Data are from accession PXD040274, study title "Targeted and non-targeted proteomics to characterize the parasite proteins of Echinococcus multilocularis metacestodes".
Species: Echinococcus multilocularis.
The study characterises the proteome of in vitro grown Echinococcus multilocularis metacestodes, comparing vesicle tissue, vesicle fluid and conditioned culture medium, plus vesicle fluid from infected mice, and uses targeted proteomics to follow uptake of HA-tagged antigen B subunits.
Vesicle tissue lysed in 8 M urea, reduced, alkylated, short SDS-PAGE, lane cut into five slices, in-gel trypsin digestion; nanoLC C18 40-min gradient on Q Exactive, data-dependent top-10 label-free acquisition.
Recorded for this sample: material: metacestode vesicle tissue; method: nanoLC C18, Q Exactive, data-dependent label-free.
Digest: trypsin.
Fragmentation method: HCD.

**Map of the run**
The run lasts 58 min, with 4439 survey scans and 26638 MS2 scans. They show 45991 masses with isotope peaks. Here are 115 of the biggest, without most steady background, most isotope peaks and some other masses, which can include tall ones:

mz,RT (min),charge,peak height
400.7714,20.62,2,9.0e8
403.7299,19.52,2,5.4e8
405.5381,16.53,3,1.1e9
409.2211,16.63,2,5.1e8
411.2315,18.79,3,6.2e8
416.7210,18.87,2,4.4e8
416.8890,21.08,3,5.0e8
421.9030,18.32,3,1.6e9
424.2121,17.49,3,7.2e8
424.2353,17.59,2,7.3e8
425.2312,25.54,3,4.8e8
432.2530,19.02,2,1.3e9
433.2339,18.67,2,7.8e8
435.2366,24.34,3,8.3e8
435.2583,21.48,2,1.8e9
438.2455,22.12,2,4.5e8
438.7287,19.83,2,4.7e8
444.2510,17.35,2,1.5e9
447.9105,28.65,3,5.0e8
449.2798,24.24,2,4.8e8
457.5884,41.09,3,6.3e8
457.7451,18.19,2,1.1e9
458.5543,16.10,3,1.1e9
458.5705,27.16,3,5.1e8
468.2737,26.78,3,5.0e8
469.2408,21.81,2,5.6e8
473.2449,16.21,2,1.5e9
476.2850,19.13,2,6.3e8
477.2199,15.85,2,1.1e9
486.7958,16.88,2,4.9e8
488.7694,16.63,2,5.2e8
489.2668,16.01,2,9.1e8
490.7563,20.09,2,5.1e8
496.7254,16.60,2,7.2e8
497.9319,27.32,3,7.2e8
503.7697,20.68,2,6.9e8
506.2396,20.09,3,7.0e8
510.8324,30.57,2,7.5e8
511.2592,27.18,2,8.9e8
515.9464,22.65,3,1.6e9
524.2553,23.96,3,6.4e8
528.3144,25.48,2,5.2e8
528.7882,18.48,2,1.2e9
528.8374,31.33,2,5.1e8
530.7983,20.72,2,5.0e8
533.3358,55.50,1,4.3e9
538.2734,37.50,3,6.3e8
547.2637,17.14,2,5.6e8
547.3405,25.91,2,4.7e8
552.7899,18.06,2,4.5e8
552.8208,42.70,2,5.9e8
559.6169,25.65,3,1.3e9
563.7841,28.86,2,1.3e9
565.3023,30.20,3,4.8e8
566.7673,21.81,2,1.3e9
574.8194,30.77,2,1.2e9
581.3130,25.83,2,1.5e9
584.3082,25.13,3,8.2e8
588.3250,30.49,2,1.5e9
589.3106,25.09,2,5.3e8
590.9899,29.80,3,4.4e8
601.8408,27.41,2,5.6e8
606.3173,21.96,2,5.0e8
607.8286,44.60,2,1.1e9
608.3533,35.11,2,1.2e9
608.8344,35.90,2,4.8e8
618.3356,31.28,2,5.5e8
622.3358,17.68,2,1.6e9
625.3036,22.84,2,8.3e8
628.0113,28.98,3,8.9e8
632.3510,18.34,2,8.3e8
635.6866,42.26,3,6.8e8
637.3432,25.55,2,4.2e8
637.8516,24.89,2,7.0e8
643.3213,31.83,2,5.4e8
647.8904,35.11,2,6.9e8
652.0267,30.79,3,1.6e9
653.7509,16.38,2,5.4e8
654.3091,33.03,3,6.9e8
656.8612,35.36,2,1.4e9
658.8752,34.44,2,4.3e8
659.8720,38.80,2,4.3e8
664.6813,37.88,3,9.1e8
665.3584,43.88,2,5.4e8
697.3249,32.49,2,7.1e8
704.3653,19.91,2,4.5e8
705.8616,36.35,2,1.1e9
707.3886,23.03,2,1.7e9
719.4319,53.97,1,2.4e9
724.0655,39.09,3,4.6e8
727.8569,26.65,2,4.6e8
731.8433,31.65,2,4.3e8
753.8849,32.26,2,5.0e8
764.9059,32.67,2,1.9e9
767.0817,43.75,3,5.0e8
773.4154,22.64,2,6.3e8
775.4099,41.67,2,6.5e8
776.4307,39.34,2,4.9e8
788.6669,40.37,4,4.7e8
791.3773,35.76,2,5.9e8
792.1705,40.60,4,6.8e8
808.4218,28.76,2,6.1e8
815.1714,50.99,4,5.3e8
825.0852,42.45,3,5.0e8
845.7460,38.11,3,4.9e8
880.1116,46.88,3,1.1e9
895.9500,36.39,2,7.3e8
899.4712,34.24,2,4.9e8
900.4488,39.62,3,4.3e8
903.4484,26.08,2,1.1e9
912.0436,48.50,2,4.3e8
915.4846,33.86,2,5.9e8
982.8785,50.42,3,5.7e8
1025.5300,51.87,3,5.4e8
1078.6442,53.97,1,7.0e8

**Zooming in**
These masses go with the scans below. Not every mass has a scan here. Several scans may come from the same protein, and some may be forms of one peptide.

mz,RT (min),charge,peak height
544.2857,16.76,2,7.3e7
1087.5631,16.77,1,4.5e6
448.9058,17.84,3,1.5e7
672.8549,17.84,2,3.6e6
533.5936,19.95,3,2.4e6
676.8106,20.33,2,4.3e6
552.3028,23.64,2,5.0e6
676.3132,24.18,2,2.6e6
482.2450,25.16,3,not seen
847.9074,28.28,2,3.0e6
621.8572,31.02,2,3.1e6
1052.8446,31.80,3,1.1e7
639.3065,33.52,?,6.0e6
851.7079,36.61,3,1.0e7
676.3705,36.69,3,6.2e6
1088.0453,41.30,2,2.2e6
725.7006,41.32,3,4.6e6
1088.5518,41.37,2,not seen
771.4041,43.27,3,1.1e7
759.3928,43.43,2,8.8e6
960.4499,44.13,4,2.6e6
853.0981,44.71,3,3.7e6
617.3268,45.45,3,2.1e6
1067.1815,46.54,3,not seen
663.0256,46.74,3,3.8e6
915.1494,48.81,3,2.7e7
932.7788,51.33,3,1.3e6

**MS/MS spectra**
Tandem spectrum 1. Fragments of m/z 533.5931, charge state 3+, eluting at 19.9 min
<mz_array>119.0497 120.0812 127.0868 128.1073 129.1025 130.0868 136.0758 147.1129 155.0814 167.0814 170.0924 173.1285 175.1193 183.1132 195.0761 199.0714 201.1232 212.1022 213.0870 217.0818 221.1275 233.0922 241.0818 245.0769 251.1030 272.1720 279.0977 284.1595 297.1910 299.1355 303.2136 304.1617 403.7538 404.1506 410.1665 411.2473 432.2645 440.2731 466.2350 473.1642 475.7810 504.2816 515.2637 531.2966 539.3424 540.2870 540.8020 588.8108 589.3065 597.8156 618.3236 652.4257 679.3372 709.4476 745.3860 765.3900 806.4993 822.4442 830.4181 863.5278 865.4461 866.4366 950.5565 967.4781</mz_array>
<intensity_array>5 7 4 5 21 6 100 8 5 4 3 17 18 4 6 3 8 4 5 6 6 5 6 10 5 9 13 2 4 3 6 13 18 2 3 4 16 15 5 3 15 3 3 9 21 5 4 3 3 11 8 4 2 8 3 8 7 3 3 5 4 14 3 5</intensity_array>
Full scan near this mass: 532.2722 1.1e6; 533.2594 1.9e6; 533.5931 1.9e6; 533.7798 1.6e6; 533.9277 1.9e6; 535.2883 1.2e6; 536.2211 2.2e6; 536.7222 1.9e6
Top hit: unknown
Some peaks fit a peptide that may have been co-isolated: VTTFNTVER (2+, m/z 533.78): 175.1193 -> y1; 201.1232 -> b2; 304.1617 -> y2; 504.2816 -> y4; 618.3236 -> y5; 765.3900 -> y6; 866.4366 -> y7; 967.4781 -> y8

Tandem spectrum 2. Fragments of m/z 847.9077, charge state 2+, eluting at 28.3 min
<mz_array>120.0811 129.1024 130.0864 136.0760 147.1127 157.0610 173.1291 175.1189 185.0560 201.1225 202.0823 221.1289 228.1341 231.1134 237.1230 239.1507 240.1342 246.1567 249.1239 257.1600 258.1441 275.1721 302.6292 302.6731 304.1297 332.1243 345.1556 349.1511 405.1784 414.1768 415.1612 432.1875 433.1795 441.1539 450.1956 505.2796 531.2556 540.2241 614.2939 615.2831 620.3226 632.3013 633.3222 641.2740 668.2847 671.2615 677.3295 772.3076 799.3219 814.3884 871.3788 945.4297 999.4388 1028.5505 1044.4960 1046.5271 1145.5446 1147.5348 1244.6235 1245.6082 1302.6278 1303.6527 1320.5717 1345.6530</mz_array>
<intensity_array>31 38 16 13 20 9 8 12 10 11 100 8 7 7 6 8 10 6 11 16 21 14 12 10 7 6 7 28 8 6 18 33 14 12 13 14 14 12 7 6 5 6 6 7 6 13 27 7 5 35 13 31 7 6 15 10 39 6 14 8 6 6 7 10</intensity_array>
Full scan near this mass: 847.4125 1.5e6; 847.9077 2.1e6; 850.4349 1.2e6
Top hit: SNFTVTVMHGDMVQK picked at isotope +1 0.99
From: RNA helicase (EmuJ_001193600, A0A068Y0S3)
Annotated peaks: 120.0811 -> imm(F); 129.1024 -> y1-H2O; 130.0864 -> y1-NH3; 147.1127 -> y1; 173.1291 -> int(TV-CO); 185.0560 -> b2-NH3; 201.1225 -> int(TV); 202.0823 -> b2; 221.1289 -> int(FT-CO); 228.1341 -> int(VQ); 231.1134 -> int(FT-H2O); 249.1239 -> int(FT); 257.1600 -> y2-H2O; 258.1441 -> y2-NH3; 275.1721 -> y2; 332.1243 -> b3-NH3; 349.1511 -> b3; 432.1875 -> b4-H2O; 441.1539 -> int(MHGD); 450.1956 -> b4; 505.2796 -> y4; 531.2556 -> b5-H2O; 614.2939 -> y11-NH3(2+); 632.3013 -> b6-H2O; 677.3295 -> y6; 814.3884 -> y7; 945.4297 -> y8; 1044.4960 -> y9; 1145.5446 -> y10; 1244.6235 -> y11; 1320.5717 -> b12; 1345.6530 -> y12

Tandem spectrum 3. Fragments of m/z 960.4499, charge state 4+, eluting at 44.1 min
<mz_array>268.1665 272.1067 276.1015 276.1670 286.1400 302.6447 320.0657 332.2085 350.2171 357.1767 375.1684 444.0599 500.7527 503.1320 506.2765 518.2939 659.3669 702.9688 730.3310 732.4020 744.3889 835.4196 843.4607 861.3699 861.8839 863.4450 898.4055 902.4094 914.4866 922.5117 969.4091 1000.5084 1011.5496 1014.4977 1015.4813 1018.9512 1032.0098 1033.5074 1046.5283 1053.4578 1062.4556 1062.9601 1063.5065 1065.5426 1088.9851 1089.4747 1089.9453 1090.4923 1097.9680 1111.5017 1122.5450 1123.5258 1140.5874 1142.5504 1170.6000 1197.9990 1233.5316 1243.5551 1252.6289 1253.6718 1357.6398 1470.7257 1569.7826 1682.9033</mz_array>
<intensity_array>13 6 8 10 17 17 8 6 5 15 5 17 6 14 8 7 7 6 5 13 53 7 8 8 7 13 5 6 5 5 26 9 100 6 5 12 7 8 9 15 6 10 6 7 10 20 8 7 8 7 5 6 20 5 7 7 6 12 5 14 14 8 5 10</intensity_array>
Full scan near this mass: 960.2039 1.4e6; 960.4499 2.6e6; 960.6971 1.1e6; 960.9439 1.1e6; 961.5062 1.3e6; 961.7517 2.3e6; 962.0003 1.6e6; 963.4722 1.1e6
Top hit: YSSTAGLHHC[Carbamidomethyl]TLMFDTDVSAMSAVLEPAVPEIETR picked at isotope +3 0.90
From: Lipoyltransferase 1 mitochondrial (EmuJ_000833900, A0A068YBT5)
Annotated peaks: 268.1665 -> int(PAV); 276.1670 -> y2; 375.1684 -> int(C[Carbamidomethyl]TL); 506.2765 -> y9(2+); 518.2939 -> y4; 730.3310 -> b13(2+); 744.3889 -> y6; 843.4607 -> y7; 861.3699 -> b15(2+); 914.4866 -> y8; 969.4091 -> b17(2+); 1011.5496 -> y9; 1018.9512 -> b18(2+); 1053.4578 -> b19-H2O(2+); 1062.4556 -> b19(2+); 1062.9601 -> b19(2+)+i; 1088.9851 -> b20-H2O(2+); 1097.9680 -> b20(2+); 1140.5874 -> y10; 1197.9990 -> b22-H2O(2+); 1233.5316 -> b23-H2O(2+); 1253.6718 -> y11

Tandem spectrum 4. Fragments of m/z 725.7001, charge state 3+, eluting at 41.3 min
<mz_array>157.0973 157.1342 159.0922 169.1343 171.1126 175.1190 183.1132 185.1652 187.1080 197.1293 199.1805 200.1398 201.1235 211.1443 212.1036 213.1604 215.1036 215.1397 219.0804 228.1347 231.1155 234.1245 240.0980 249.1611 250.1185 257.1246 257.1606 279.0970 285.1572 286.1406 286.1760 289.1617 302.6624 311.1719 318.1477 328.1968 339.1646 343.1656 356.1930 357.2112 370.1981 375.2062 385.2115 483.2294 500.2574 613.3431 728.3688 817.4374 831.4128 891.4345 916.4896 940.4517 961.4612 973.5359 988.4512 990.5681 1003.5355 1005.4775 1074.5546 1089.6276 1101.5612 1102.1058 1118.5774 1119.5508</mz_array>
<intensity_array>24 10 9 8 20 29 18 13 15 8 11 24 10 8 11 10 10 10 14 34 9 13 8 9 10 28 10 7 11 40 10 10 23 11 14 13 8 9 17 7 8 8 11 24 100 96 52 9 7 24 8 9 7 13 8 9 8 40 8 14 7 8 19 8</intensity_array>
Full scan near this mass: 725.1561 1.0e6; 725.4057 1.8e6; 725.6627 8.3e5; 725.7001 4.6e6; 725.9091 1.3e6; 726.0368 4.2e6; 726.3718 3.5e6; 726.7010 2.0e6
Top hit: GIDVQQVSMVINYDLPNNR 0.99
From: RNA helicase (EmuJ_001193600, A0A068Y0S3)
Annotated peaks: 171.1126 -> b2; 175.1190 -> y1; 185.1652 -> int(VI-CO); 187.1080 -> int(VS); 200.1398 -> int(VQ-CO); 211.1443 -> int(LP); 212.1036 -> int(PN); 213.1604 -> int(VI); 215.1036 -> int(DV); 219.0804 -> int(SM); 228.1347 -> int(VQ); 231.1155 -> int(MV); 257.1246 -> int(QQ); 279.0970 -> int(YD); 286.1406 -> b3; 289.1617 -> y2; 318.1477 -> int(VSM); 356.1930 -> int(VQQ); 357.2112 -> a4; 385.2115 -> b4; 483.2294 -> y4-NH3; 500.2574 -> y4; 613.3431 -> y5; 728.3688 -> y6; 891.4345 -> y7; 940.4517 -> b9-H2O; 988.4512 -> y8-NH3; 1005.4775 -> y8; 1118.5774 -> y9

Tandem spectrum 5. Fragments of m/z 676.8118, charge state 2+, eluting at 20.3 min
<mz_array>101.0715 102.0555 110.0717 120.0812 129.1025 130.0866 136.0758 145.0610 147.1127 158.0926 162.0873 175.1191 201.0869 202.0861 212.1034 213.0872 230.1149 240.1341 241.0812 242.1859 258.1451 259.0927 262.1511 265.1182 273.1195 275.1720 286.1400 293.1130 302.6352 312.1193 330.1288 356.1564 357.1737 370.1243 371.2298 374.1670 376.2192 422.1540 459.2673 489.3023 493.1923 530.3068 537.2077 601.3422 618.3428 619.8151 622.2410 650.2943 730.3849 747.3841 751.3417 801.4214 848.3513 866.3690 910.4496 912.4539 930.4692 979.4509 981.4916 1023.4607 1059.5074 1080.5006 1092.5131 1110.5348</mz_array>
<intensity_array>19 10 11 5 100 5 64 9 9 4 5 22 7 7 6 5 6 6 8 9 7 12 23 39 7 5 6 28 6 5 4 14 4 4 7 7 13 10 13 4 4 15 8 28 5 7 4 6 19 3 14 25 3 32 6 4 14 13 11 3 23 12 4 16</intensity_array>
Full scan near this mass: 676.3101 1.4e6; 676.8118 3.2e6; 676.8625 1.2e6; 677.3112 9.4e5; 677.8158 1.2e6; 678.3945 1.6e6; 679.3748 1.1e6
Top hit: SGQTIDTIC[Carbamidomethyl]DSR 0.99
From: Protein phosphatase 1 regulatory inhibitor (A0A068YAN0)
Annotated peaks: 101.0715 -> imm(Q); 145.0610 -> b2; 158.0926 -> y1-NH3; 175.1191 -> y1; 262.1511 -> y2; 273.1195 -> b3; 356.1564 -> b4-H2O; 374.1670 -> b4; 537.2077 -> y4; 650.2943 -> y5; 751.3417 -> y6; 848.3513 -> y7-H2O; 866.3690 -> y7; 979.4509 -> y8; 1080.5006 -> y9
Probably co-isolated: IKEAYEEITQK (2+, m/z 676.36): 147.1127 -> y1; 242.1859 -> b2; 275.1720 -> y2; 371.2298 -> b3; 376.2192 -> y3; 489.3023 -> y4; 618.3428 -> y5; 747.3841 -> y6; 910.4496 -> y7; 981.4916 -> y8; 1110.5348 -> y9

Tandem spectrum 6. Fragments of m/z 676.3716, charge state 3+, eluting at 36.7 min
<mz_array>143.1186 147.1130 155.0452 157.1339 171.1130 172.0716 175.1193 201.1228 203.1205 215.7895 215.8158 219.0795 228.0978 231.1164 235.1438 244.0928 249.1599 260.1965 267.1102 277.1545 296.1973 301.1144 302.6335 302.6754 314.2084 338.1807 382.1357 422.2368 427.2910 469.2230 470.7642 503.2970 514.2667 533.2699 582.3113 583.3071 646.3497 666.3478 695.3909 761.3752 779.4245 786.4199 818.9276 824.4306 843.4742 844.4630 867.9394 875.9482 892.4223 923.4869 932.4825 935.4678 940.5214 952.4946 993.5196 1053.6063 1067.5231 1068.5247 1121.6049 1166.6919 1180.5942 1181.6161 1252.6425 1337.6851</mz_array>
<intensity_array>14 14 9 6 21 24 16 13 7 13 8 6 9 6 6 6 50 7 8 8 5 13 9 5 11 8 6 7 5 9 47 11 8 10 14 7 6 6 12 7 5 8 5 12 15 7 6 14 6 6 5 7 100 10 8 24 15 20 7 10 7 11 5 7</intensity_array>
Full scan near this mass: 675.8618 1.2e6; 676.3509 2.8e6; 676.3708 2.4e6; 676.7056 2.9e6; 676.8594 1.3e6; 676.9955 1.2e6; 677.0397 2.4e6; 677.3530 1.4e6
Top hit: GNGTSMISLIIPPKDQVTR 0.90
From: Eukaryotic peptide chain release factor subunit 1 (EmuJ_000801200, A0A068YDN4)
Annotated peaks: 155.0452 -> b2-NH3; 172.0716 -> b2; 175.1193 -> y1; 296.1973 -> int(ISL-H2O); 314.2084 -> int(ISL); 422.2368 -> y7(2+); 427.2910 -> int(ISLI); 470.7642 -> y8(2+); 503.2970 -> y4; 843.4742 -> y7; 923.4869 -> y8-NH3; 940.5214 -> y8; 1053.6063 -> y9; 1166.6919 -> y10
Probably co-isolated: VALDQEILMYR (2+, m/z 675.86): 171.1130 -> b2; 338.1807 -> y2; 469.2230 -> y3; 582.3113 -> y4; 695.3909 -> y5; 824.4306 -> y6; 952.4946 -> y7; 1067.5231 -> y8

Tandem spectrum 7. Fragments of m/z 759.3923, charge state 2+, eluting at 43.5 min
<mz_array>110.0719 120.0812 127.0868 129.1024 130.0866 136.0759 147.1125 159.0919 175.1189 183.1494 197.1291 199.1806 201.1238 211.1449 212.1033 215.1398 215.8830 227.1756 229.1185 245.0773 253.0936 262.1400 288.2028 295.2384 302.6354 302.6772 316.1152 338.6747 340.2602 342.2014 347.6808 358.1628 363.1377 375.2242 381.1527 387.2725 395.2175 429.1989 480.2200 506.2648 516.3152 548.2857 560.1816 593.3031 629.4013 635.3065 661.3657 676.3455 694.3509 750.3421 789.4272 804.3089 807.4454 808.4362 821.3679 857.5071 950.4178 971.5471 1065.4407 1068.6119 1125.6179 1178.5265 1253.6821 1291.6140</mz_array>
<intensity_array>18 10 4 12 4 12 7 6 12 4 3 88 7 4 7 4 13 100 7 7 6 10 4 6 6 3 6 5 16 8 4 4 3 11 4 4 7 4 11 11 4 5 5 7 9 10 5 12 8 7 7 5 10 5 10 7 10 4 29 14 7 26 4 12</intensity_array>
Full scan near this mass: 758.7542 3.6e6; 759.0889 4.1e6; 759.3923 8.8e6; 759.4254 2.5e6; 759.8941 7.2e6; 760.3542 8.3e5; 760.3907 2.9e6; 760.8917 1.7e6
Top hit: LLILDEADEMLDK 0.99
From: RNA helicase (EmuJ_001193600, A0A068Y0S3)
Annotated peaks: 129.1024 -> y1-H2O; 130.0866 -> y1-NH3; 147.1125 -> y1; 199.1806 -> a2; 201.1238 -> int(LD-CO); 227.1756 -> b2; 229.1185 -> int(LD); 245.0773 -> int(DE); 262.1400 -> y2; 316.1152 -> int(DEA); 340.2602 -> b3; 342.2014 -> int(ILD); 358.1628 -> int(LDE); 375.2242 -> y3; 429.1989 -> int(LDEA); 506.2648 -> y4; 635.3065 -> y5; 750.3421 -> y6; 821.3679 -> y7; 950.4178 -> y8; 1065.4407 -> y9; 1178.5265 -> y10; 1291.6140 -> y11
Probably co-isolated: HDQVITLLTGAGPNVELEVLR (3+, m/z 758.76): 175.1189 -> y1; 253.0936 -> b2; 288.2028 -> y2; 381.1527 -> b3; 387.2725 -> y3; 480.2200 -> b4; 516.3152 -> y4; 593.3031 -> b5; 629.4013 -> y5; 694.3509 -> b6; 857.5071 -> y7; 971.5471 -> y8; 1068.6119 -> y9; 1253.6821 -> y12

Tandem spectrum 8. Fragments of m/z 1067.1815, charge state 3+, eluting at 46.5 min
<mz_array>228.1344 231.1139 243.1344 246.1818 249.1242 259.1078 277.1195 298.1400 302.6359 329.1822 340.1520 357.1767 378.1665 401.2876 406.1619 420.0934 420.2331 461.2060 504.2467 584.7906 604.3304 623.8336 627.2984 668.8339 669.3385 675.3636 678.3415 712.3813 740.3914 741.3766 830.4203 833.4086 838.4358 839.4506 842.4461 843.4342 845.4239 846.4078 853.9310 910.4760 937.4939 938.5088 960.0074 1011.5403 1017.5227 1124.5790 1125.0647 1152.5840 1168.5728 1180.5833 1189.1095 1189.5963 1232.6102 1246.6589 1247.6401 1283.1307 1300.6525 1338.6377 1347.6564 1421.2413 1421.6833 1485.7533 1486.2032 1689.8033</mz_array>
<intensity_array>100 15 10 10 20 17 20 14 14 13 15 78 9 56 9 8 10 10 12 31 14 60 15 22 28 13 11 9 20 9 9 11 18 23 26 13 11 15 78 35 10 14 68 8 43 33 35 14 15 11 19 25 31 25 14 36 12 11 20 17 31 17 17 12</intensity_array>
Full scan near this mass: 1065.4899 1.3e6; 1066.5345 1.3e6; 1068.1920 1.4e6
Top hit: NIEFETSEDVDVLPTFDSMNLREDLLR picked at isotope +2 0.99
From: RNA helicase (EmuJ_001193600, A0A068Y0S3)
Annotated peaks: 228.1344 -> b2; 231.1139 -> int(TF-H2O); 243.1344 -> int(IE); 249.1242 -> int(TF); 259.1078 -> int(EF-H2O); 277.1195 -> int(EF); 329.1822 -> a3; 340.1520 -> b3-NH3; 357.1767 -> b3; 378.1665 -> int(FET); 401.2876 -> y3; 406.1619 -> int(EFE); 461.2060 -> int(PTFD); 504.2467 -> b4; 623.8336 -> y10(2+); 845.4239 -> y14-NH3(2+); 853.9310 -> y14(2+); 910.4760 -> y15(2+); 960.0074 -> y16(2+); 1017.5227 -> y17(2+); 1124.5790 -> y19(2+); 1180.5833 -> y20-NH3(2+); 1232.6102 -> y21(2+); 1246.6589 -> y10; 1283.1307 -> y22(2+); 1338.6377 -> y23-H2O(2+); 1347.6564 -> y23(2+); 1689.8033 -> b15

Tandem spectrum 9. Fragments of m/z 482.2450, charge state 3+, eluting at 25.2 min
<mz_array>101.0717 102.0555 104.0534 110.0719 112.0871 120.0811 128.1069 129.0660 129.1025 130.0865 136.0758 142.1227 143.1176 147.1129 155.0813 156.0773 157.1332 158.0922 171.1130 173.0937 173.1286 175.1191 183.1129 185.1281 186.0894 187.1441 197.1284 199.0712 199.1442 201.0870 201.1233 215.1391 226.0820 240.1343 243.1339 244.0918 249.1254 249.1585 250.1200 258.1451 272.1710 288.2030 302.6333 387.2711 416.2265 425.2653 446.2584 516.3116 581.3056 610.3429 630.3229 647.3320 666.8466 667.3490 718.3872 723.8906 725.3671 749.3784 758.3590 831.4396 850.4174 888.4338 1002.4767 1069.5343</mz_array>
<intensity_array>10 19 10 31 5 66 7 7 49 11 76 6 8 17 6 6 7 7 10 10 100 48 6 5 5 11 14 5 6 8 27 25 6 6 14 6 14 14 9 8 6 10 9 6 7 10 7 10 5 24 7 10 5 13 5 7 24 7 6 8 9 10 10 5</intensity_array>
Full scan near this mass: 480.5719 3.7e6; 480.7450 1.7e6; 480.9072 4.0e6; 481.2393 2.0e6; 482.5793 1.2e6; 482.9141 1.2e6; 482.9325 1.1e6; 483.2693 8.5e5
Top hit: SLLENYDGQHIR 0.99
From: Dbl y DH domain (EmuJ_000817100, A0A068Y723)
Annotated peaks: 101.0717 -> imm(Q); 102.0555 -> imm(E); 110.0719 -> imm(H); 112.0871 -> imm(R-NH3); 136.0758 -> imm(Y); 158.0922 -> y1-NH3; 173.1286 -> a2; 175.1191 -> y1; 183.1129 -> b2-H2O; 186.0894 -> int(GQ); 201.1233 -> b2; 215.1391 -> int(LE-CO); 226.0820 -> int(EN-H2O); 243.1339 -> int(LE); 244.0918 -> int(EN); 288.2030 -> y2; 425.2653 -> y3; 610.3429 -> y5; 725.3671 -> y6; 888.4338 -> y7; 1002.4767 -> y8

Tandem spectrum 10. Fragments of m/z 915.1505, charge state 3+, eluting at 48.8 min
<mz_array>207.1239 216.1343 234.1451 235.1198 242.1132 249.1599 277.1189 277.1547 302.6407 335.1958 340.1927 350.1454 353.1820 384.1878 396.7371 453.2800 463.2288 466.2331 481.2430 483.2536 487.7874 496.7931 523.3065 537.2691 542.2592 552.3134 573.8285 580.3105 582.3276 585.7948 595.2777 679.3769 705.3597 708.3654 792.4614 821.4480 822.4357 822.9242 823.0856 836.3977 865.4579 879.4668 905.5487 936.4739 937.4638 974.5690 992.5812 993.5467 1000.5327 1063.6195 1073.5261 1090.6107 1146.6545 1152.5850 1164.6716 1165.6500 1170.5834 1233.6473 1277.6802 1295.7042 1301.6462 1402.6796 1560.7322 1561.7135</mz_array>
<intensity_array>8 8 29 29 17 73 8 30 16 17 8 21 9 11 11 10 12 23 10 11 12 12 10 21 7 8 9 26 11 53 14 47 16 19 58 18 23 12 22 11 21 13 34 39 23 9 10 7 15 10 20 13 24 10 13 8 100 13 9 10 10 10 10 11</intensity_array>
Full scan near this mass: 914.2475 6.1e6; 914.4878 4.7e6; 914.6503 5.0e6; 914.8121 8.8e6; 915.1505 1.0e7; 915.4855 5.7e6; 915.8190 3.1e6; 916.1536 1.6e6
Top hit: YLPPGTQVVLLSATMPHDILEMTSK picked at isotope +2 0.95
From: RNA helicase (EmuJ_001193600, A0A068Y0S3)
Annotated peaks: 207.1239 -> int(PH-CO); 216.1343 -> y2-H2O; 234.1451 -> y2; 235.1198 -> int(PH); 249.1599 -> a2; 277.1547 -> b2; 335.1958 -> y3; 350.1454 -> int(PHD); 353.1820 -> int(PPGT); 384.1878 -> int(PGTQ); 463.2288 -> int(PHDI); 466.2331 -> y4; 481.2430 -> int(PPGTQ); 483.2536 -> int(PGTQV); 537.2691 -> y9(2+); 580.3105 -> int(PPGTQV); 582.3276 -> int(PGTQVV); 585.7948 -> y10(2+); 595.2777 -> y5; 705.3597 -> int(PHDILE); 708.3654 -> y6; 821.4480 -> y7; 822.4357 -> y23(3+); 936.4739 -> y8; 1073.5261 -> y9; 1152.5850 -> y10-H2O; 1164.6716 -> b11-NH3; 1170.5834 -> y10; 1402.6796 -> y12; 1560.7322 -> y14

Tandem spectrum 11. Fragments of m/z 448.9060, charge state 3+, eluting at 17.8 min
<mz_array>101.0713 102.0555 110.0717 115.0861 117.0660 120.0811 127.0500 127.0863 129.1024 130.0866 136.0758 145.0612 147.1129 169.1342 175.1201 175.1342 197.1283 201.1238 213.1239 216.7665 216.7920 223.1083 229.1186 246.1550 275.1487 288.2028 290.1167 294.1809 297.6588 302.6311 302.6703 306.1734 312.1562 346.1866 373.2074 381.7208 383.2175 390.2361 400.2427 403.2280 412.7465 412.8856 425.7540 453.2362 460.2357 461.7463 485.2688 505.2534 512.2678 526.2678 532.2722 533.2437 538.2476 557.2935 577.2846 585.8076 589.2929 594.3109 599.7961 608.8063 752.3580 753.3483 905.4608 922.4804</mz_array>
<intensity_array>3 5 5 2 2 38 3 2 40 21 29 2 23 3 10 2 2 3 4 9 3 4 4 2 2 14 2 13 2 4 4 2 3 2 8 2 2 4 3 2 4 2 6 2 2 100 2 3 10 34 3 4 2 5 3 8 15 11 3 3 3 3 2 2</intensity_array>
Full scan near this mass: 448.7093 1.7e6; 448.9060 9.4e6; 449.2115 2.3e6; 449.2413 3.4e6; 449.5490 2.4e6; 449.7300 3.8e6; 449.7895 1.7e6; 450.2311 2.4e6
Top hit: SRRPNPVDEFK 0.99
From: RNA helicase (EmuJ_001193600, A0A068Y0S3)
Annotated peaks: 102.0555 -> imm(E); 120.0811 -> imm(F); 129.1024 -> y1-H2O; 130.0866 -> y1-NH3; 147.1129 -> y1; 169.1342 -> int(PV-CO); 197.1283 -> int(PV); 294.1809 -> y2; 297.6588 -> b5-NH3(2+); 306.1734 -> b5(2+); 312.1562 -> int(PVD); 346.1866 -> b6-NH3(2+); 383.2175 -> b3-NH3; 400.2427 -> b3; 453.2362 -> b8-NH3(2+); 461.7463 -> b8(2+); 526.2678 -> b9(2+); 538.2476 -> y4; 594.3109 -> b5-NH3; 599.7961 -> b10(2+); 905.4608 -> b8-NH3; 922.4804 -> b8
Probably co-isolated: GSYGEDLR (2+, m/z 448.71): 145.0612 -> b2; 175.1201 -> y1; 288.2028 -> y2; 403.2280 -> y3; 532.2722 -> y4; 589.2929 -> y5; 752.3580 -> y6

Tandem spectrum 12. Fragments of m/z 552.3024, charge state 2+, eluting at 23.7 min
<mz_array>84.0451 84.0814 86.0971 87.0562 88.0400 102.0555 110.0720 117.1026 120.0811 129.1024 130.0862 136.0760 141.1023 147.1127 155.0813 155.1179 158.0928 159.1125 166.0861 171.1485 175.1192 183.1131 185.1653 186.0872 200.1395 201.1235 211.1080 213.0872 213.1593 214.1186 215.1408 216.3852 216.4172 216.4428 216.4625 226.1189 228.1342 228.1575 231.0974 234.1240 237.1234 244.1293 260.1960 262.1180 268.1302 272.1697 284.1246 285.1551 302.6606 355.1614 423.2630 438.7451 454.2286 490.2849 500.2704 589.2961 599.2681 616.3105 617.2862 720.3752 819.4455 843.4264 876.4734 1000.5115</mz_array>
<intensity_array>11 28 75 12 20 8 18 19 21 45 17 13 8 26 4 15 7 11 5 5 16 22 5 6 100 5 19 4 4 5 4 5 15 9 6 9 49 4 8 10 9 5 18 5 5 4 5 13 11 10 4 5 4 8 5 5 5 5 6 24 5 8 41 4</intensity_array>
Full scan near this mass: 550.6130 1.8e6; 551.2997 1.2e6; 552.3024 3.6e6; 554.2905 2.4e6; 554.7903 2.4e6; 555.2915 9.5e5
Top hit: NLGVTETELK 0.99
From: Lipoyltransferase 1 mitochondrial (EmuJ_000833900, A0A068YBT5)
Annotated peaks: 84.0451 -> imm(E-H2O); 84.0814 -> imm(K-NH3); 86.0971 -> imm(L/I); 87.0562 -> a1; 102.0555 -> imm(E); 129.1024 -> y1-H2O; 130.0862 -> y1-NH3; 147.1127 -> y1; 183.1131 -> int(VT-H2O); 200.1395 -> a2; 201.1235 -> int(VT); 211.1080 -> b2-NH3; 213.0872 -> int(TE-H2O); 228.1342 -> b2; 231.0974 -> int(TE); 260.1960 -> y2; 268.1302 -> b3-NH3; 285.1551 -> b3; 438.7451 -> y8(2+); 490.2849 -> y4; 720.3752 -> y6; 819.4455 -> y7; 876.4734 -> y8

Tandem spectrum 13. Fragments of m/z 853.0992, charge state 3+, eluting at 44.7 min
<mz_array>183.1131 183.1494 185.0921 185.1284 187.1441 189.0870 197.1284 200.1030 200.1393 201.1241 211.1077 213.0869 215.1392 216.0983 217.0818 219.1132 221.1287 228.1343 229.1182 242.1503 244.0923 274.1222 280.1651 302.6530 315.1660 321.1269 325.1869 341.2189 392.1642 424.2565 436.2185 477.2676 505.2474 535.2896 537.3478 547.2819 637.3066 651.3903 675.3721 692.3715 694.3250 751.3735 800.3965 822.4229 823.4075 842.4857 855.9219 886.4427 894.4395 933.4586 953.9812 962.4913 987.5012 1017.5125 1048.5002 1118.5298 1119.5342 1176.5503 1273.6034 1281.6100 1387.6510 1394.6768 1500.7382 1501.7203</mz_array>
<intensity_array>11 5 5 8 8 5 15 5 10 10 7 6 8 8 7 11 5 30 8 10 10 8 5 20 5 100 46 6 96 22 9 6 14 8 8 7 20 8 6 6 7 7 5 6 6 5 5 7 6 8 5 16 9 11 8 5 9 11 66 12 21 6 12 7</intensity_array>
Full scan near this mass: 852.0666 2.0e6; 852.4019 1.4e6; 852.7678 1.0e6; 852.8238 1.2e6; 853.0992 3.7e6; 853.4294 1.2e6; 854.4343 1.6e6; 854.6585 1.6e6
Top hit: LNTDQYSNILIYMTGHGGNGFLK picked at isotope +1 0.85
From: GPI anchor transamidase (EmuJ_000869600, A0A068YFF7)
Annotated peaks: 200.1393 -> a2; 211.1077 -> b2-NH3; 228.1343 -> b2; 692.3715 -> y7; 886.4427 -> y9; 987.5012 -> y10; 1048.5002 -> y19-NH3(2+); 1118.5298 -> y11; 1119.5342 -> y11+i; 1281.6100 -> y12; 1394.6768 -> y13

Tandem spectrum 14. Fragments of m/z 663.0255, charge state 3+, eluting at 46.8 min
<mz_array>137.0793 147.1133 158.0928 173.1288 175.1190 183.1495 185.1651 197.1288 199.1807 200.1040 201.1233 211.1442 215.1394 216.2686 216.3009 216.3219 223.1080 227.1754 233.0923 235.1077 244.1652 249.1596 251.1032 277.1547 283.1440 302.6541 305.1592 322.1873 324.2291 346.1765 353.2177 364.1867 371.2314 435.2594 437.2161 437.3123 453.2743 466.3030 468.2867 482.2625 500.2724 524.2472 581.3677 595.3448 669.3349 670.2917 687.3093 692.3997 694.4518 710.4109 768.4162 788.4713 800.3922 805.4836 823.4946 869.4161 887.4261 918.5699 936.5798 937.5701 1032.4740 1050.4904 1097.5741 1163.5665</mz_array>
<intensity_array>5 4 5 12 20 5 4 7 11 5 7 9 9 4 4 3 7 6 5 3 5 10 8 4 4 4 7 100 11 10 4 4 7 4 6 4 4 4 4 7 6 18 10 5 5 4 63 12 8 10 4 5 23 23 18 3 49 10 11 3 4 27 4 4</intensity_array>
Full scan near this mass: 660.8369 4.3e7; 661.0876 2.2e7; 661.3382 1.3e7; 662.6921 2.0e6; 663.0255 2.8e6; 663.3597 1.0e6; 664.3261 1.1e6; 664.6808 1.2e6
Top hit: unassigned

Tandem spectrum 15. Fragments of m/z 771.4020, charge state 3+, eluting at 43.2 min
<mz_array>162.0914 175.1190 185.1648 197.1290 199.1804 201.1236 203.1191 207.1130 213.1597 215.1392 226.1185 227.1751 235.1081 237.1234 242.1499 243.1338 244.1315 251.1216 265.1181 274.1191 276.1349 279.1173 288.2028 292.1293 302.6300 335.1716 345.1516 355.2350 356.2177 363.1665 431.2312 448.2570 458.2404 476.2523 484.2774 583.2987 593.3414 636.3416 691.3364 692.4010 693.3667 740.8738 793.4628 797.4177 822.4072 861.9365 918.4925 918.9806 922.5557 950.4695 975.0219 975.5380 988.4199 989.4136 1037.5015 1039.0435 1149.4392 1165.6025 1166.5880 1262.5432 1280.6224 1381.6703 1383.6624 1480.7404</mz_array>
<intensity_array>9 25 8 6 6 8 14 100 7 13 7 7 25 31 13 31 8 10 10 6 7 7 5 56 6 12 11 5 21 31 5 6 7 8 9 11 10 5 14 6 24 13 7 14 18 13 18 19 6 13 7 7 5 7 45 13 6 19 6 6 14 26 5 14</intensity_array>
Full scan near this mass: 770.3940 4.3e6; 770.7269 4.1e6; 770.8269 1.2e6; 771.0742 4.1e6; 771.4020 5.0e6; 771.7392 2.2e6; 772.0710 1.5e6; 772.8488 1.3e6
Top hit: SFGAILEIVTDKSQEGSQFVR picked at isotope +1 0.99
From: Eukaryotic peptide chain release factor subunit 1 (EmuJ_000801200, A0A068YDN4)
Annotated peaks: 175.1190 -> y1; 185.1648 -> int(IV-CO); 199.1804 -> int(IL-CO); 201.1236 -> int(VT); 207.1130 -> a2; 213.1597 -> int(IV); 215.1392 -> int(LE-CO); 227.1751 -> int(IL); 235.1081 -> b2; 242.1499 -> int(GAI); 243.1338 -> int(LE); 244.1315 -> int(DK); 274.1191 -> b3-H2O; 276.1349 -> int(QF); 292.1293 -> b3; 335.1716 -> a4; 355.2350 -> int(GAIL); 356.2177 -> int(ILE); 363.1665 -> b4; 448.2570 -> a5; 458.2404 -> b5-H2O; 476.2523 -> b5; 583.2987 -> y10(2+); 636.3416 -> y5; 691.3364 -> y12(2+); 693.3667 -> y6; 740.8738 -> y13(2+); 797.4177 -> y14(2+); 822.4072 -> y7; 861.9365 -> y15(2+); 950.4695 -> y8; 975.0219 -> y17(2+); 1037.5015 -> y9; 1039.0435 -> y19(2+); 1165.6025 -> y10; 1280.6224 -> y11; 1381.6703 -> y12; 1480.7404 -> y13

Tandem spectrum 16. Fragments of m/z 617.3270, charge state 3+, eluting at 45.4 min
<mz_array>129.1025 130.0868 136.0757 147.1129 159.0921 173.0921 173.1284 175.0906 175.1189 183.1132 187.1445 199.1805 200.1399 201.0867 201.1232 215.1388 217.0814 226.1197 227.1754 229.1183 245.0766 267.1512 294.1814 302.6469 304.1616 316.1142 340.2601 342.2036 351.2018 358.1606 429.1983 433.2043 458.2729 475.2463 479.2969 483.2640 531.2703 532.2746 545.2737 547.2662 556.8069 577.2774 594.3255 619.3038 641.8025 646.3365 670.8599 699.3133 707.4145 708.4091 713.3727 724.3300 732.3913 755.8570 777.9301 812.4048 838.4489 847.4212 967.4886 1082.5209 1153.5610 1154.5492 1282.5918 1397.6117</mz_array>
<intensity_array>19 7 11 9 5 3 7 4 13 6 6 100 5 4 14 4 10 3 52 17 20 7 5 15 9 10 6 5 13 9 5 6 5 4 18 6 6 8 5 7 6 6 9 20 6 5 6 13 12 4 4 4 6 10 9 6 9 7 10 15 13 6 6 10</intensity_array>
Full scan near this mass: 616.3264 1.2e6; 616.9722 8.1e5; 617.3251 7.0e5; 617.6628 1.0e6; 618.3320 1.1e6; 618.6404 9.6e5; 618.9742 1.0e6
Relative to scan 7, this peptide measures about 332.19 Da heavier. The peaks in common include scan 7's b2, b3 and y1. Moved by the same mass: that scan's y2 to 594.3255 (y5 here), y3 to 707.4145 (y6 here), y4 to 838.4489 (y7 here), y5 to 967.4886 (y8 here), y6 to 1082.5209 (y9 here).
Top hit: LLILDEADEMLDKGFK 0.99
From: RNA helicase (EmuJ_001193600, A0A068Y0S3)
Annotated peaks: 129.1025 -> y1-H2O; 130.0868 -> y1-NH3; 147.1129 -> y1; 173.0921 -> int(EA-CO); 199.1805 -> a2; 201.0867 -> int(EA); 201.1232 -> int(LD-CO); 217.0814 -> int(DE-CO); 227.1754 -> b2; 229.1183 -> int(LD); 245.0766 -> int(DE); 294.1814 -> y2; 316.1142 -> int(DEA); 340.2601 -> b3; 342.2036 -> int(ILD); 351.2018 -> y3; 358.1606 -> int(LDE); 429.1983 -> int(LDEA); 475.2463 -> y8-H2O(2+); 479.2969 -> y4; 577.2774 -> y10(2+); 594.3255 -> y5; 641.8025 -> y11(2+); 699.3133 -> y12(2+); 707.4145 -> y6; 755.8570 -> y13(2+); 812.4048 -> y14(2+); 838.4489 -> y7; 967.4886 -> y8; 1082.5209 -> y9; 1153.5610 -> y10; 1282.5918 -> y11; 1397.6117 -> y12

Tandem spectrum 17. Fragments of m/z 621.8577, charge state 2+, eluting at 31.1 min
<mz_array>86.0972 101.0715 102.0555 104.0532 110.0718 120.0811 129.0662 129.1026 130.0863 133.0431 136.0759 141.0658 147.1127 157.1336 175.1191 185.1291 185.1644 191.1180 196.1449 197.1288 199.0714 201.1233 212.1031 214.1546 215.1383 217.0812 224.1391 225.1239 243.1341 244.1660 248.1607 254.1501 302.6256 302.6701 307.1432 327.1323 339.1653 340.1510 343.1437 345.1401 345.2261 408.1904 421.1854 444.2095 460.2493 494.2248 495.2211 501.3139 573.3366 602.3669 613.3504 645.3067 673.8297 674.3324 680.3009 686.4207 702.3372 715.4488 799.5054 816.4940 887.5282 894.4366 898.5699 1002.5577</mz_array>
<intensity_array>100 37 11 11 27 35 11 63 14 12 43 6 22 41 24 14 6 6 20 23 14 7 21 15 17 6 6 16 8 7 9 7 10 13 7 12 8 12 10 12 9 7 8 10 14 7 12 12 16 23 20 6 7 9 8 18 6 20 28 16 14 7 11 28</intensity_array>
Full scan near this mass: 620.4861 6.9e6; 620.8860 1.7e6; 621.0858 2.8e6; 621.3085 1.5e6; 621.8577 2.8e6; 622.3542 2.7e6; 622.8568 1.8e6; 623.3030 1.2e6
Top hit: DTQVLILSPTR 0.99
From: RNA helicase (EmuJ_001193600, A0A068Y0S3)
Annotated peaks: 86.0972 -> imm(L/I); 101.0715 -> imm(Q); 175.1191 -> y1; 199.0714 -> b2-H2O; 217.0812 -> b2; 327.1323 -> b3-H2O; 345.1401 -> b3; 444.2095 -> b4; 460.2493 -> y4; 573.3366 -> y5; 686.4207 -> y6; 799.5054 -> y7; 898.5699 -> y8

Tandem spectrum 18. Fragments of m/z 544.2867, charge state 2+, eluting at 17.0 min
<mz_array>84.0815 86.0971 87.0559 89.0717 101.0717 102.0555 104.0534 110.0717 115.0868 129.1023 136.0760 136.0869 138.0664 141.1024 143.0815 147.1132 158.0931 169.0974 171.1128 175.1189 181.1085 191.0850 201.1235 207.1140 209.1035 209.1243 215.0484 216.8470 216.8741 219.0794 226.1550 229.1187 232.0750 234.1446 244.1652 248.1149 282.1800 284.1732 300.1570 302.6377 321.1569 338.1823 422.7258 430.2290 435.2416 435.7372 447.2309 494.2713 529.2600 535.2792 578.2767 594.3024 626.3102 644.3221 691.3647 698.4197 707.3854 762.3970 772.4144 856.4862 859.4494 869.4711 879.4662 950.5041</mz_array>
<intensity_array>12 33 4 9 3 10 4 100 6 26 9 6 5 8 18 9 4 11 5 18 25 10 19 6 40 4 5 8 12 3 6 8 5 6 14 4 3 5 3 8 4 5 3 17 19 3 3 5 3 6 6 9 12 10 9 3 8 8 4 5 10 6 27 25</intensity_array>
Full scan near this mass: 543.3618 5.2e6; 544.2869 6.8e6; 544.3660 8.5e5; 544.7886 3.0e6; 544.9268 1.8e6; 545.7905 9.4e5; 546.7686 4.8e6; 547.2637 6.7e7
Top hit: HAGNTLGVYR 0.99
From: GPI anchor transamidase (EmuJ_000869600, A0A068YFF7)
Annotated peaks: 86.0971 -> imm(L/I); 87.0559 -> imm(N); 110.0717 -> imm(H); 136.0760 -> imm(Y); 158.0931 -> y1-NH3; 171.1128 -> int(LG); 175.1189 -> y1; 181.1085 -> a2; 209.1035 -> b2; 248.1149 -> b3-H2O; 321.1569 -> y2-NH3; 338.1823 -> y2; 494.2713 -> y4; 535.2792 -> p-H2O(2+); 594.3024 -> b6; 879.4662 -> y8; 950.5041 -> y9
Probably co-isolated: VEPAINTESK (2+, m/z 544.29): 147.1132 -> y1; 229.1187 -> b2; 234.1446 -> y2; 578.2767 -> y5; 691.3647 -> y6; 762.3970 -> y7; 859.4494 -> y8

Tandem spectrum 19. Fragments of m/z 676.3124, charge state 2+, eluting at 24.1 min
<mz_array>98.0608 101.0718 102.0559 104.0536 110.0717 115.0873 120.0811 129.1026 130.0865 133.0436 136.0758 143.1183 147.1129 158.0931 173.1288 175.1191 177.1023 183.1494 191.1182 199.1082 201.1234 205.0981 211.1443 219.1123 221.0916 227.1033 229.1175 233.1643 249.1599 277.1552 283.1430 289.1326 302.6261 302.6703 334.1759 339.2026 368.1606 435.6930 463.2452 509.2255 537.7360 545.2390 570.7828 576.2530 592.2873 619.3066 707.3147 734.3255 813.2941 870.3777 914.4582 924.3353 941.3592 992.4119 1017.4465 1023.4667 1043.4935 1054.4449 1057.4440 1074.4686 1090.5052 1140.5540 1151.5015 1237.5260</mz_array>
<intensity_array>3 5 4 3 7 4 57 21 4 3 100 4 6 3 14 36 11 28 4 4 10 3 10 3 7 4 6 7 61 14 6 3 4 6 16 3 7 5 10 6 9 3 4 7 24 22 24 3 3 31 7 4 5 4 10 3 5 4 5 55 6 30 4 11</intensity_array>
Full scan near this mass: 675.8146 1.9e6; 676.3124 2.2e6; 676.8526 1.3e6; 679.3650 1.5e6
Top hit: SLPLQC[Carbamidomethyl]C[Carbamidomethyl]NMTK 0.90
From: Tetraspanin (EmuJ_000354700, A0A068XVS2)
Annotated peaks: 101.0718 -> imm(Q); 104.0536 -> imm(M); 129.1026 -> y1-H2O; 130.0865 -> y1-NH3; 133.0436 -> imm(C(cam)); 147.1129 -> y1; 173.1288 -> a2; 201.1234 -> b2; 576.2530 -> y9(2+); 813.2941 -> y6; 924.3353 -> y7-NH3; 941.3592 -> y7; 1054.4449 -> y8; 1151.5015 -> y9

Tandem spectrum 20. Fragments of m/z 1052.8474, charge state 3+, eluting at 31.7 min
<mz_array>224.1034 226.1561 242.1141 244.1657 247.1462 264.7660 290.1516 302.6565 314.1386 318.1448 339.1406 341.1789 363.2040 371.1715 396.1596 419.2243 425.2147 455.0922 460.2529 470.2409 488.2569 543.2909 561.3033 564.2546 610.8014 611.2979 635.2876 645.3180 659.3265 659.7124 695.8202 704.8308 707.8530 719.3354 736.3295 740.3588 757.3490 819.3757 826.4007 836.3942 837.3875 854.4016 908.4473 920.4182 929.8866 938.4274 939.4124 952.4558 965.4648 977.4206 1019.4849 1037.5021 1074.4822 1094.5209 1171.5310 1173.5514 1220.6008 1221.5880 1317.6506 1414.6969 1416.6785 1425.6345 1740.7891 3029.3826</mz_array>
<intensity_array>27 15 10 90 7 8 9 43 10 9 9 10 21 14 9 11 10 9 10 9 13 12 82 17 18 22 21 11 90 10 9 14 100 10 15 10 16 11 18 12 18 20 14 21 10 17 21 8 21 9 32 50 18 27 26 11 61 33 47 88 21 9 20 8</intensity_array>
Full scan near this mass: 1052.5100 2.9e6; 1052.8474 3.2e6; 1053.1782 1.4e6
Top hit: unidentified

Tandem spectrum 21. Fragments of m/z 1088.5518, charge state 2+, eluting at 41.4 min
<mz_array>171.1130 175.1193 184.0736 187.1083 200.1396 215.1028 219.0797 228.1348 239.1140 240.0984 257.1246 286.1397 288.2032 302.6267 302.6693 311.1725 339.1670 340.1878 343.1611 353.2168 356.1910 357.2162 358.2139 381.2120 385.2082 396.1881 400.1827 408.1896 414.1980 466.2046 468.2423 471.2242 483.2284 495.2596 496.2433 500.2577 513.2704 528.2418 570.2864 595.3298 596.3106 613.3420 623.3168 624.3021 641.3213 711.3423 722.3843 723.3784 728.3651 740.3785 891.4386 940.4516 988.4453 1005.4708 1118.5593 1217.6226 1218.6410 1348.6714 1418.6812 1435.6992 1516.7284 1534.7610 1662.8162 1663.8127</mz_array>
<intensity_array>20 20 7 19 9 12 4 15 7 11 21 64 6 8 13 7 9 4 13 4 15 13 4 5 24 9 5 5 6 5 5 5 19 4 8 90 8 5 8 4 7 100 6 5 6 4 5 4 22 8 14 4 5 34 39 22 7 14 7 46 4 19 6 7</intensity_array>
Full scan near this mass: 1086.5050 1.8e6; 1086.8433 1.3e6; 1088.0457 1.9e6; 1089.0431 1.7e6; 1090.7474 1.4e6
Top hit: GIDVQQVSMVINYDLPNNR picked at isotope +1 0.99
From: RNA helicase (EmuJ_001193600, A0A068Y0S3)
Annotated peaks: 171.1130 -> b2; 175.1193 -> y1; 187.1083 -> int(VS); 200.1396 -> int(VQ-CO); 215.1028 -> int(DV); 219.0797 -> int(SM); 228.1348 -> int(VQ); 257.1246 -> int(QQ); 286.1397 -> b3; 343.1611 -> int(DVQ); 356.1910 -> int(VQQ); 357.2162 -> a4; 385.2082 -> b4; 483.2284 -> y4-NH3; 495.2596 -> b5-H2O; 496.2433 -> b5-NH3; 500.2577 -> y4; 513.2704 -> b5; 596.3106 -> y5-NH3; 613.3420 -> y5; 623.3168 -> b6-H2O; 624.3021 -> b6-NH3; 641.3213 -> b6; 711.3423 -> y6-NH3; 722.3843 -> b7-H2O; 723.3784 -> b7-NH3; 728.3651 -> y6; 891.4386 -> y7; 940.4516 -> b9-H2O; 988.4453 -> y8-NH3; 1005.4708 -> y8; 1118.5593 -> y9; 1217.6226 -> y10; 1348.6714 -> y11; 1418.6812 -> y12-NH3; 1435.6992 -> y12; 1534.7610 -> y13; 1662.8162 -> y14; 1663.8127 -> y14+i

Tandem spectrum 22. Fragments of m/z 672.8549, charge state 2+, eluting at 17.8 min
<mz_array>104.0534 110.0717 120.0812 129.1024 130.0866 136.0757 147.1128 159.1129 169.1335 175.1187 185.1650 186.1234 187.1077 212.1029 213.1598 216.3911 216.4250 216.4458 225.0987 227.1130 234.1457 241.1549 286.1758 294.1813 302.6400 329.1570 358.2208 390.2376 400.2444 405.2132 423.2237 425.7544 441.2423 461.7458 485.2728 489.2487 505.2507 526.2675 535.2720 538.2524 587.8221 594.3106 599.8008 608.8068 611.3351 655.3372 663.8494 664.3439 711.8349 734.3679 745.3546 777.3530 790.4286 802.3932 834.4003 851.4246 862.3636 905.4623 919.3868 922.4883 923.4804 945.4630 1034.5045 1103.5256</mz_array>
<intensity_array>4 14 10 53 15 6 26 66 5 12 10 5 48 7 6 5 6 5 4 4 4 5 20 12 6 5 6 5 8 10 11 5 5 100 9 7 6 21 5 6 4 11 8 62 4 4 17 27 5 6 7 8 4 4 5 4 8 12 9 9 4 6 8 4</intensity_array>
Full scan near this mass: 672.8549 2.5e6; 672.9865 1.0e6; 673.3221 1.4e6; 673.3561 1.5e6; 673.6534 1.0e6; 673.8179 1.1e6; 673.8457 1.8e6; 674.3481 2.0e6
The same neutral mass as scan 11, in a different charge state and at about the same time. Recurring here: scan 11's b3, b8, b8(2+), b9(2+), b10(2+), y1, y2 and y4.
Top hit: SRRPNPVDEFK 0.99
From: RNA helicase (EmuJ_001193600, A0A068Y0S3)
Annotated peaks: 120.0812 -> imm(F); 129.1024 -> y1-H2O; 130.0866 -> y1-NH3; 147.1128 -> y1; 212.1029 -> int(PN); 227.1130 -> b2-NH3; 294.1813 -> y2; 400.2444 -> b3; 405.2132 -> y3-H2O; 423.2237 -> y3; 461.7458 -> b8(2+); 526.2675 -> b9(2+); 538.2524 -> y4; 594.3106 -> b5-NH3; 599.8008 -> b10(2+); 611.3351 -> b5; 663.8494 -> p-H2O(2+); 664.3439 -> p-NH3(2+); 734.3679 -> y6; 790.4286 -> b7-NH3; 905.4623 -> b8-NH3; 922.4883 -> b8; 945.4630 -> y8; 1034.5045 -> b9-NH3

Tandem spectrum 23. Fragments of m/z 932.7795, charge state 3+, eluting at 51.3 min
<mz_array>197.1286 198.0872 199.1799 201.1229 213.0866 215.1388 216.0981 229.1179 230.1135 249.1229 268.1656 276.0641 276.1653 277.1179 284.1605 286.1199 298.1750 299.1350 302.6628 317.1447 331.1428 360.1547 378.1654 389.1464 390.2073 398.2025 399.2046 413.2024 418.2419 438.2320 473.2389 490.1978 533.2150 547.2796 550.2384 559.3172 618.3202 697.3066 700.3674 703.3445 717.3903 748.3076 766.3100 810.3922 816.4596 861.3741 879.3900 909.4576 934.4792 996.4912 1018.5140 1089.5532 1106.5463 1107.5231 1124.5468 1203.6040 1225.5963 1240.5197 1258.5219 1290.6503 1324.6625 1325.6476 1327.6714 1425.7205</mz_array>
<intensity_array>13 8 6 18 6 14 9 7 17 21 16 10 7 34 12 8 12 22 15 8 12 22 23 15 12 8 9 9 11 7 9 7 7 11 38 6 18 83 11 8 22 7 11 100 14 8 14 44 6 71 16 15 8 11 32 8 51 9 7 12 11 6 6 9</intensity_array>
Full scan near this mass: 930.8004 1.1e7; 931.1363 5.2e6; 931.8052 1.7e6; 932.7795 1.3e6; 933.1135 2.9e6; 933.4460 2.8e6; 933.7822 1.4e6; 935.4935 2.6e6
Top hit: FETLC[Carbamidomethyl]DLYDTLTVTQSVIFC[Carbamidomethyl]NTR 0.99
From: RNA helicase (EmuJ_001193600, A0A068Y0S3)
Annotated peaks: 197.1286 -> int(TL-H2O); 198.0872 -> int(QS-H2O); 201.1229 -> int(TV); 215.1388 -> int(TL); 216.0981 -> int(QS); 229.1179 -> int(DL); 230.1135 -> int(TQ); 249.1229 -> a2; 276.0641 -> int(C[Carbamidomethyl]D); 276.1653 -> y2; 277.1179 -> b2; 299.1350 -> int(TQS-H2O); 317.1447 -> int(TQS); 360.1547 -> b3-H2O; 378.1654 -> b3; 389.1464 -> int(LC[Carbamidomethyl]D); 390.2073 -> y3; 473.2389 -> b4-H2O; 490.1978 -> int(TLC[Carbamidomethyl]D); 533.2150 -> y4-NH3; 550.2384 -> y4; 697.3066 -> y5; 766.3100 -> b6; 810.3922 -> y6; 861.3741 -> b7-H2O; 879.3900 -> b7; 909.4576 -> y7; 996.4912 -> y8; 1106.5463 -> y9-H2O; 1107.5231 -> y9-NH3; 1124.5468 -> y9; 1225.5963 -> y10; 1240.5197 -> b10-H2O; 1258.5219 -> b10; 1324.6625 -> y11; 1425.7205 -> y12

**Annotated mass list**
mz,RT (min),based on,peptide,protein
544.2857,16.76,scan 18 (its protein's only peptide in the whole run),HAGNTLGVYR,GPI anchor transamidase (A0A068YFF7) (rests on one peptide)
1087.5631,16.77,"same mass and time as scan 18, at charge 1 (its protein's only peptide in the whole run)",HAGNTLGVYR,GPI anchor transamidase (A0A068YFF7) (rests on one peptide)
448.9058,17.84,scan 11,SRRPNPVDEFK,RNA helicase (A0A068Y0S3)
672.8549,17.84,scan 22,SRRPNPVDEFK,RNA helicase (A0A068Y0S3)
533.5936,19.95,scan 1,unknown,-
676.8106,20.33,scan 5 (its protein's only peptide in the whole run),SGQTIDTIC[Carbamidomethyl]DSR,Protein phosphatase 1 regulatory inhibitor (A0A068YAN0) (rests on one peptide)
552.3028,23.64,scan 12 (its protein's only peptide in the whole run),NLGVTETELK,Lipoyltransferase 1 mitochondrial (A0A068YBT5) (rests on one peptide)
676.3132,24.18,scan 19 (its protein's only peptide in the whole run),SLPLQC[Carbamidomethyl]C[Carbamidomethyl]NMTK,Tetraspanin (A0A068XVS2) (rests on one peptide)
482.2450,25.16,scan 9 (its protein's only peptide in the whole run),SLLENYDGQHIR,Dbl y DH domain (A0A068Y723) (rests on one peptide)
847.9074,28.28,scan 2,SNFTVTVMHGDMVQK picked at isotope +1,RNA helicase (A0A068Y0S3)
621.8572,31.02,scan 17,DTQVLILSPTR,RNA helicase (A0A068Y0S3)
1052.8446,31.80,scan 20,unknown,-
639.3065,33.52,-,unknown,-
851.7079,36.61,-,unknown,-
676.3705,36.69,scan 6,GNGTSMISLIIPPKDQVTR,Eukaryotic peptide chain release factor subunit 1 (A0A068YDN4)
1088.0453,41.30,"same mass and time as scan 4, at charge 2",GIDVQQVSMVINYDLPNNR,RNA helicase (A0A068Y0S3)
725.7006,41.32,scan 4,GIDVQQVSMVINYDLPNNR,RNA helicase (A0A068Y0S3)
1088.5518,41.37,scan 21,GIDVQQVSMVINYDLPNNR picked at isotope +1,RNA helicase (A0A068Y0S3)
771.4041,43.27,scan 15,SFGAILEIVTDKSQEGSQFVR picked at isotope +1,Eukaryotic peptide chain release factor subunit 1 (A0A068YDN4)
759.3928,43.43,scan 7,LLILDEADEMLDK,RNA helicase (A0A068Y0S3)
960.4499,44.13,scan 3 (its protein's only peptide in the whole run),YSSTAGLHHC[Carbamidomethyl]TLMFDTDVSAMSAVLEPAVPEIETR picked at isotope +3,Lipoyltransferase 1 mitochondrial (A0A068YBT5) (rests on one peptide)
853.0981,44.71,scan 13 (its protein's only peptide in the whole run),LNTDQYSNILIYMTGHGGNGFLK picked at isotope +1,GPI anchor transamidase (A0A068YFF7) (rests on one peptide)
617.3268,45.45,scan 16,LLILDEADEMLDKGFK,RNA helicase (A0A068Y0S3)
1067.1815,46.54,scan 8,NIEFETSEDVDVLPTFDSMNLREDLLR picked at isotope +2,RNA helicase (A0A068Y0S3)
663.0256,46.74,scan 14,unknown,-
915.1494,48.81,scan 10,YLPPGTQVVLLSATMPHDILEMTSK picked at isotope +2,RNA helicase (A0A068Y0S3)
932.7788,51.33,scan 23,FETLC[Carbamidomethyl]DLYDTLTVTQSVIFC[Carbamidomethyl]NTR,RNA helicase (A0A068Y0S3)

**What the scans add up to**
- Scans 2, 4, 7, 8, 10, 11, 16, 17, 21, 22 and 23: 9 peptides of RNA helicase (EmuJ_001193600, A0A068Y0S3). These scans cover residues 6-43, 98-108, 175-190, 199-223, 257-279, 292-306 and 332-350 of its 403 residues.
- Scans 3 and 12: 2 peptides of Lipoyltransferase 1 mitochondrial (EmuJ_000833900, A0A068YBT5). These scans cover residues 190-224 and 235-244 of its 414 residues.
- Scans 6 and 15: 2 peptides of Eukaryotic peptide chain release factor subunit 1 (EmuJ_000801200, A0A068YDN4). These scans cover residues 34-52 and 389-409 of its 443 residues.
- Scans 13 and 18: 2 peptides of GPI anchor transamidase (EmuJ_000869600, A0A068YFF7). These scans cover residues 38-47 and 126-148 of its 335 residues.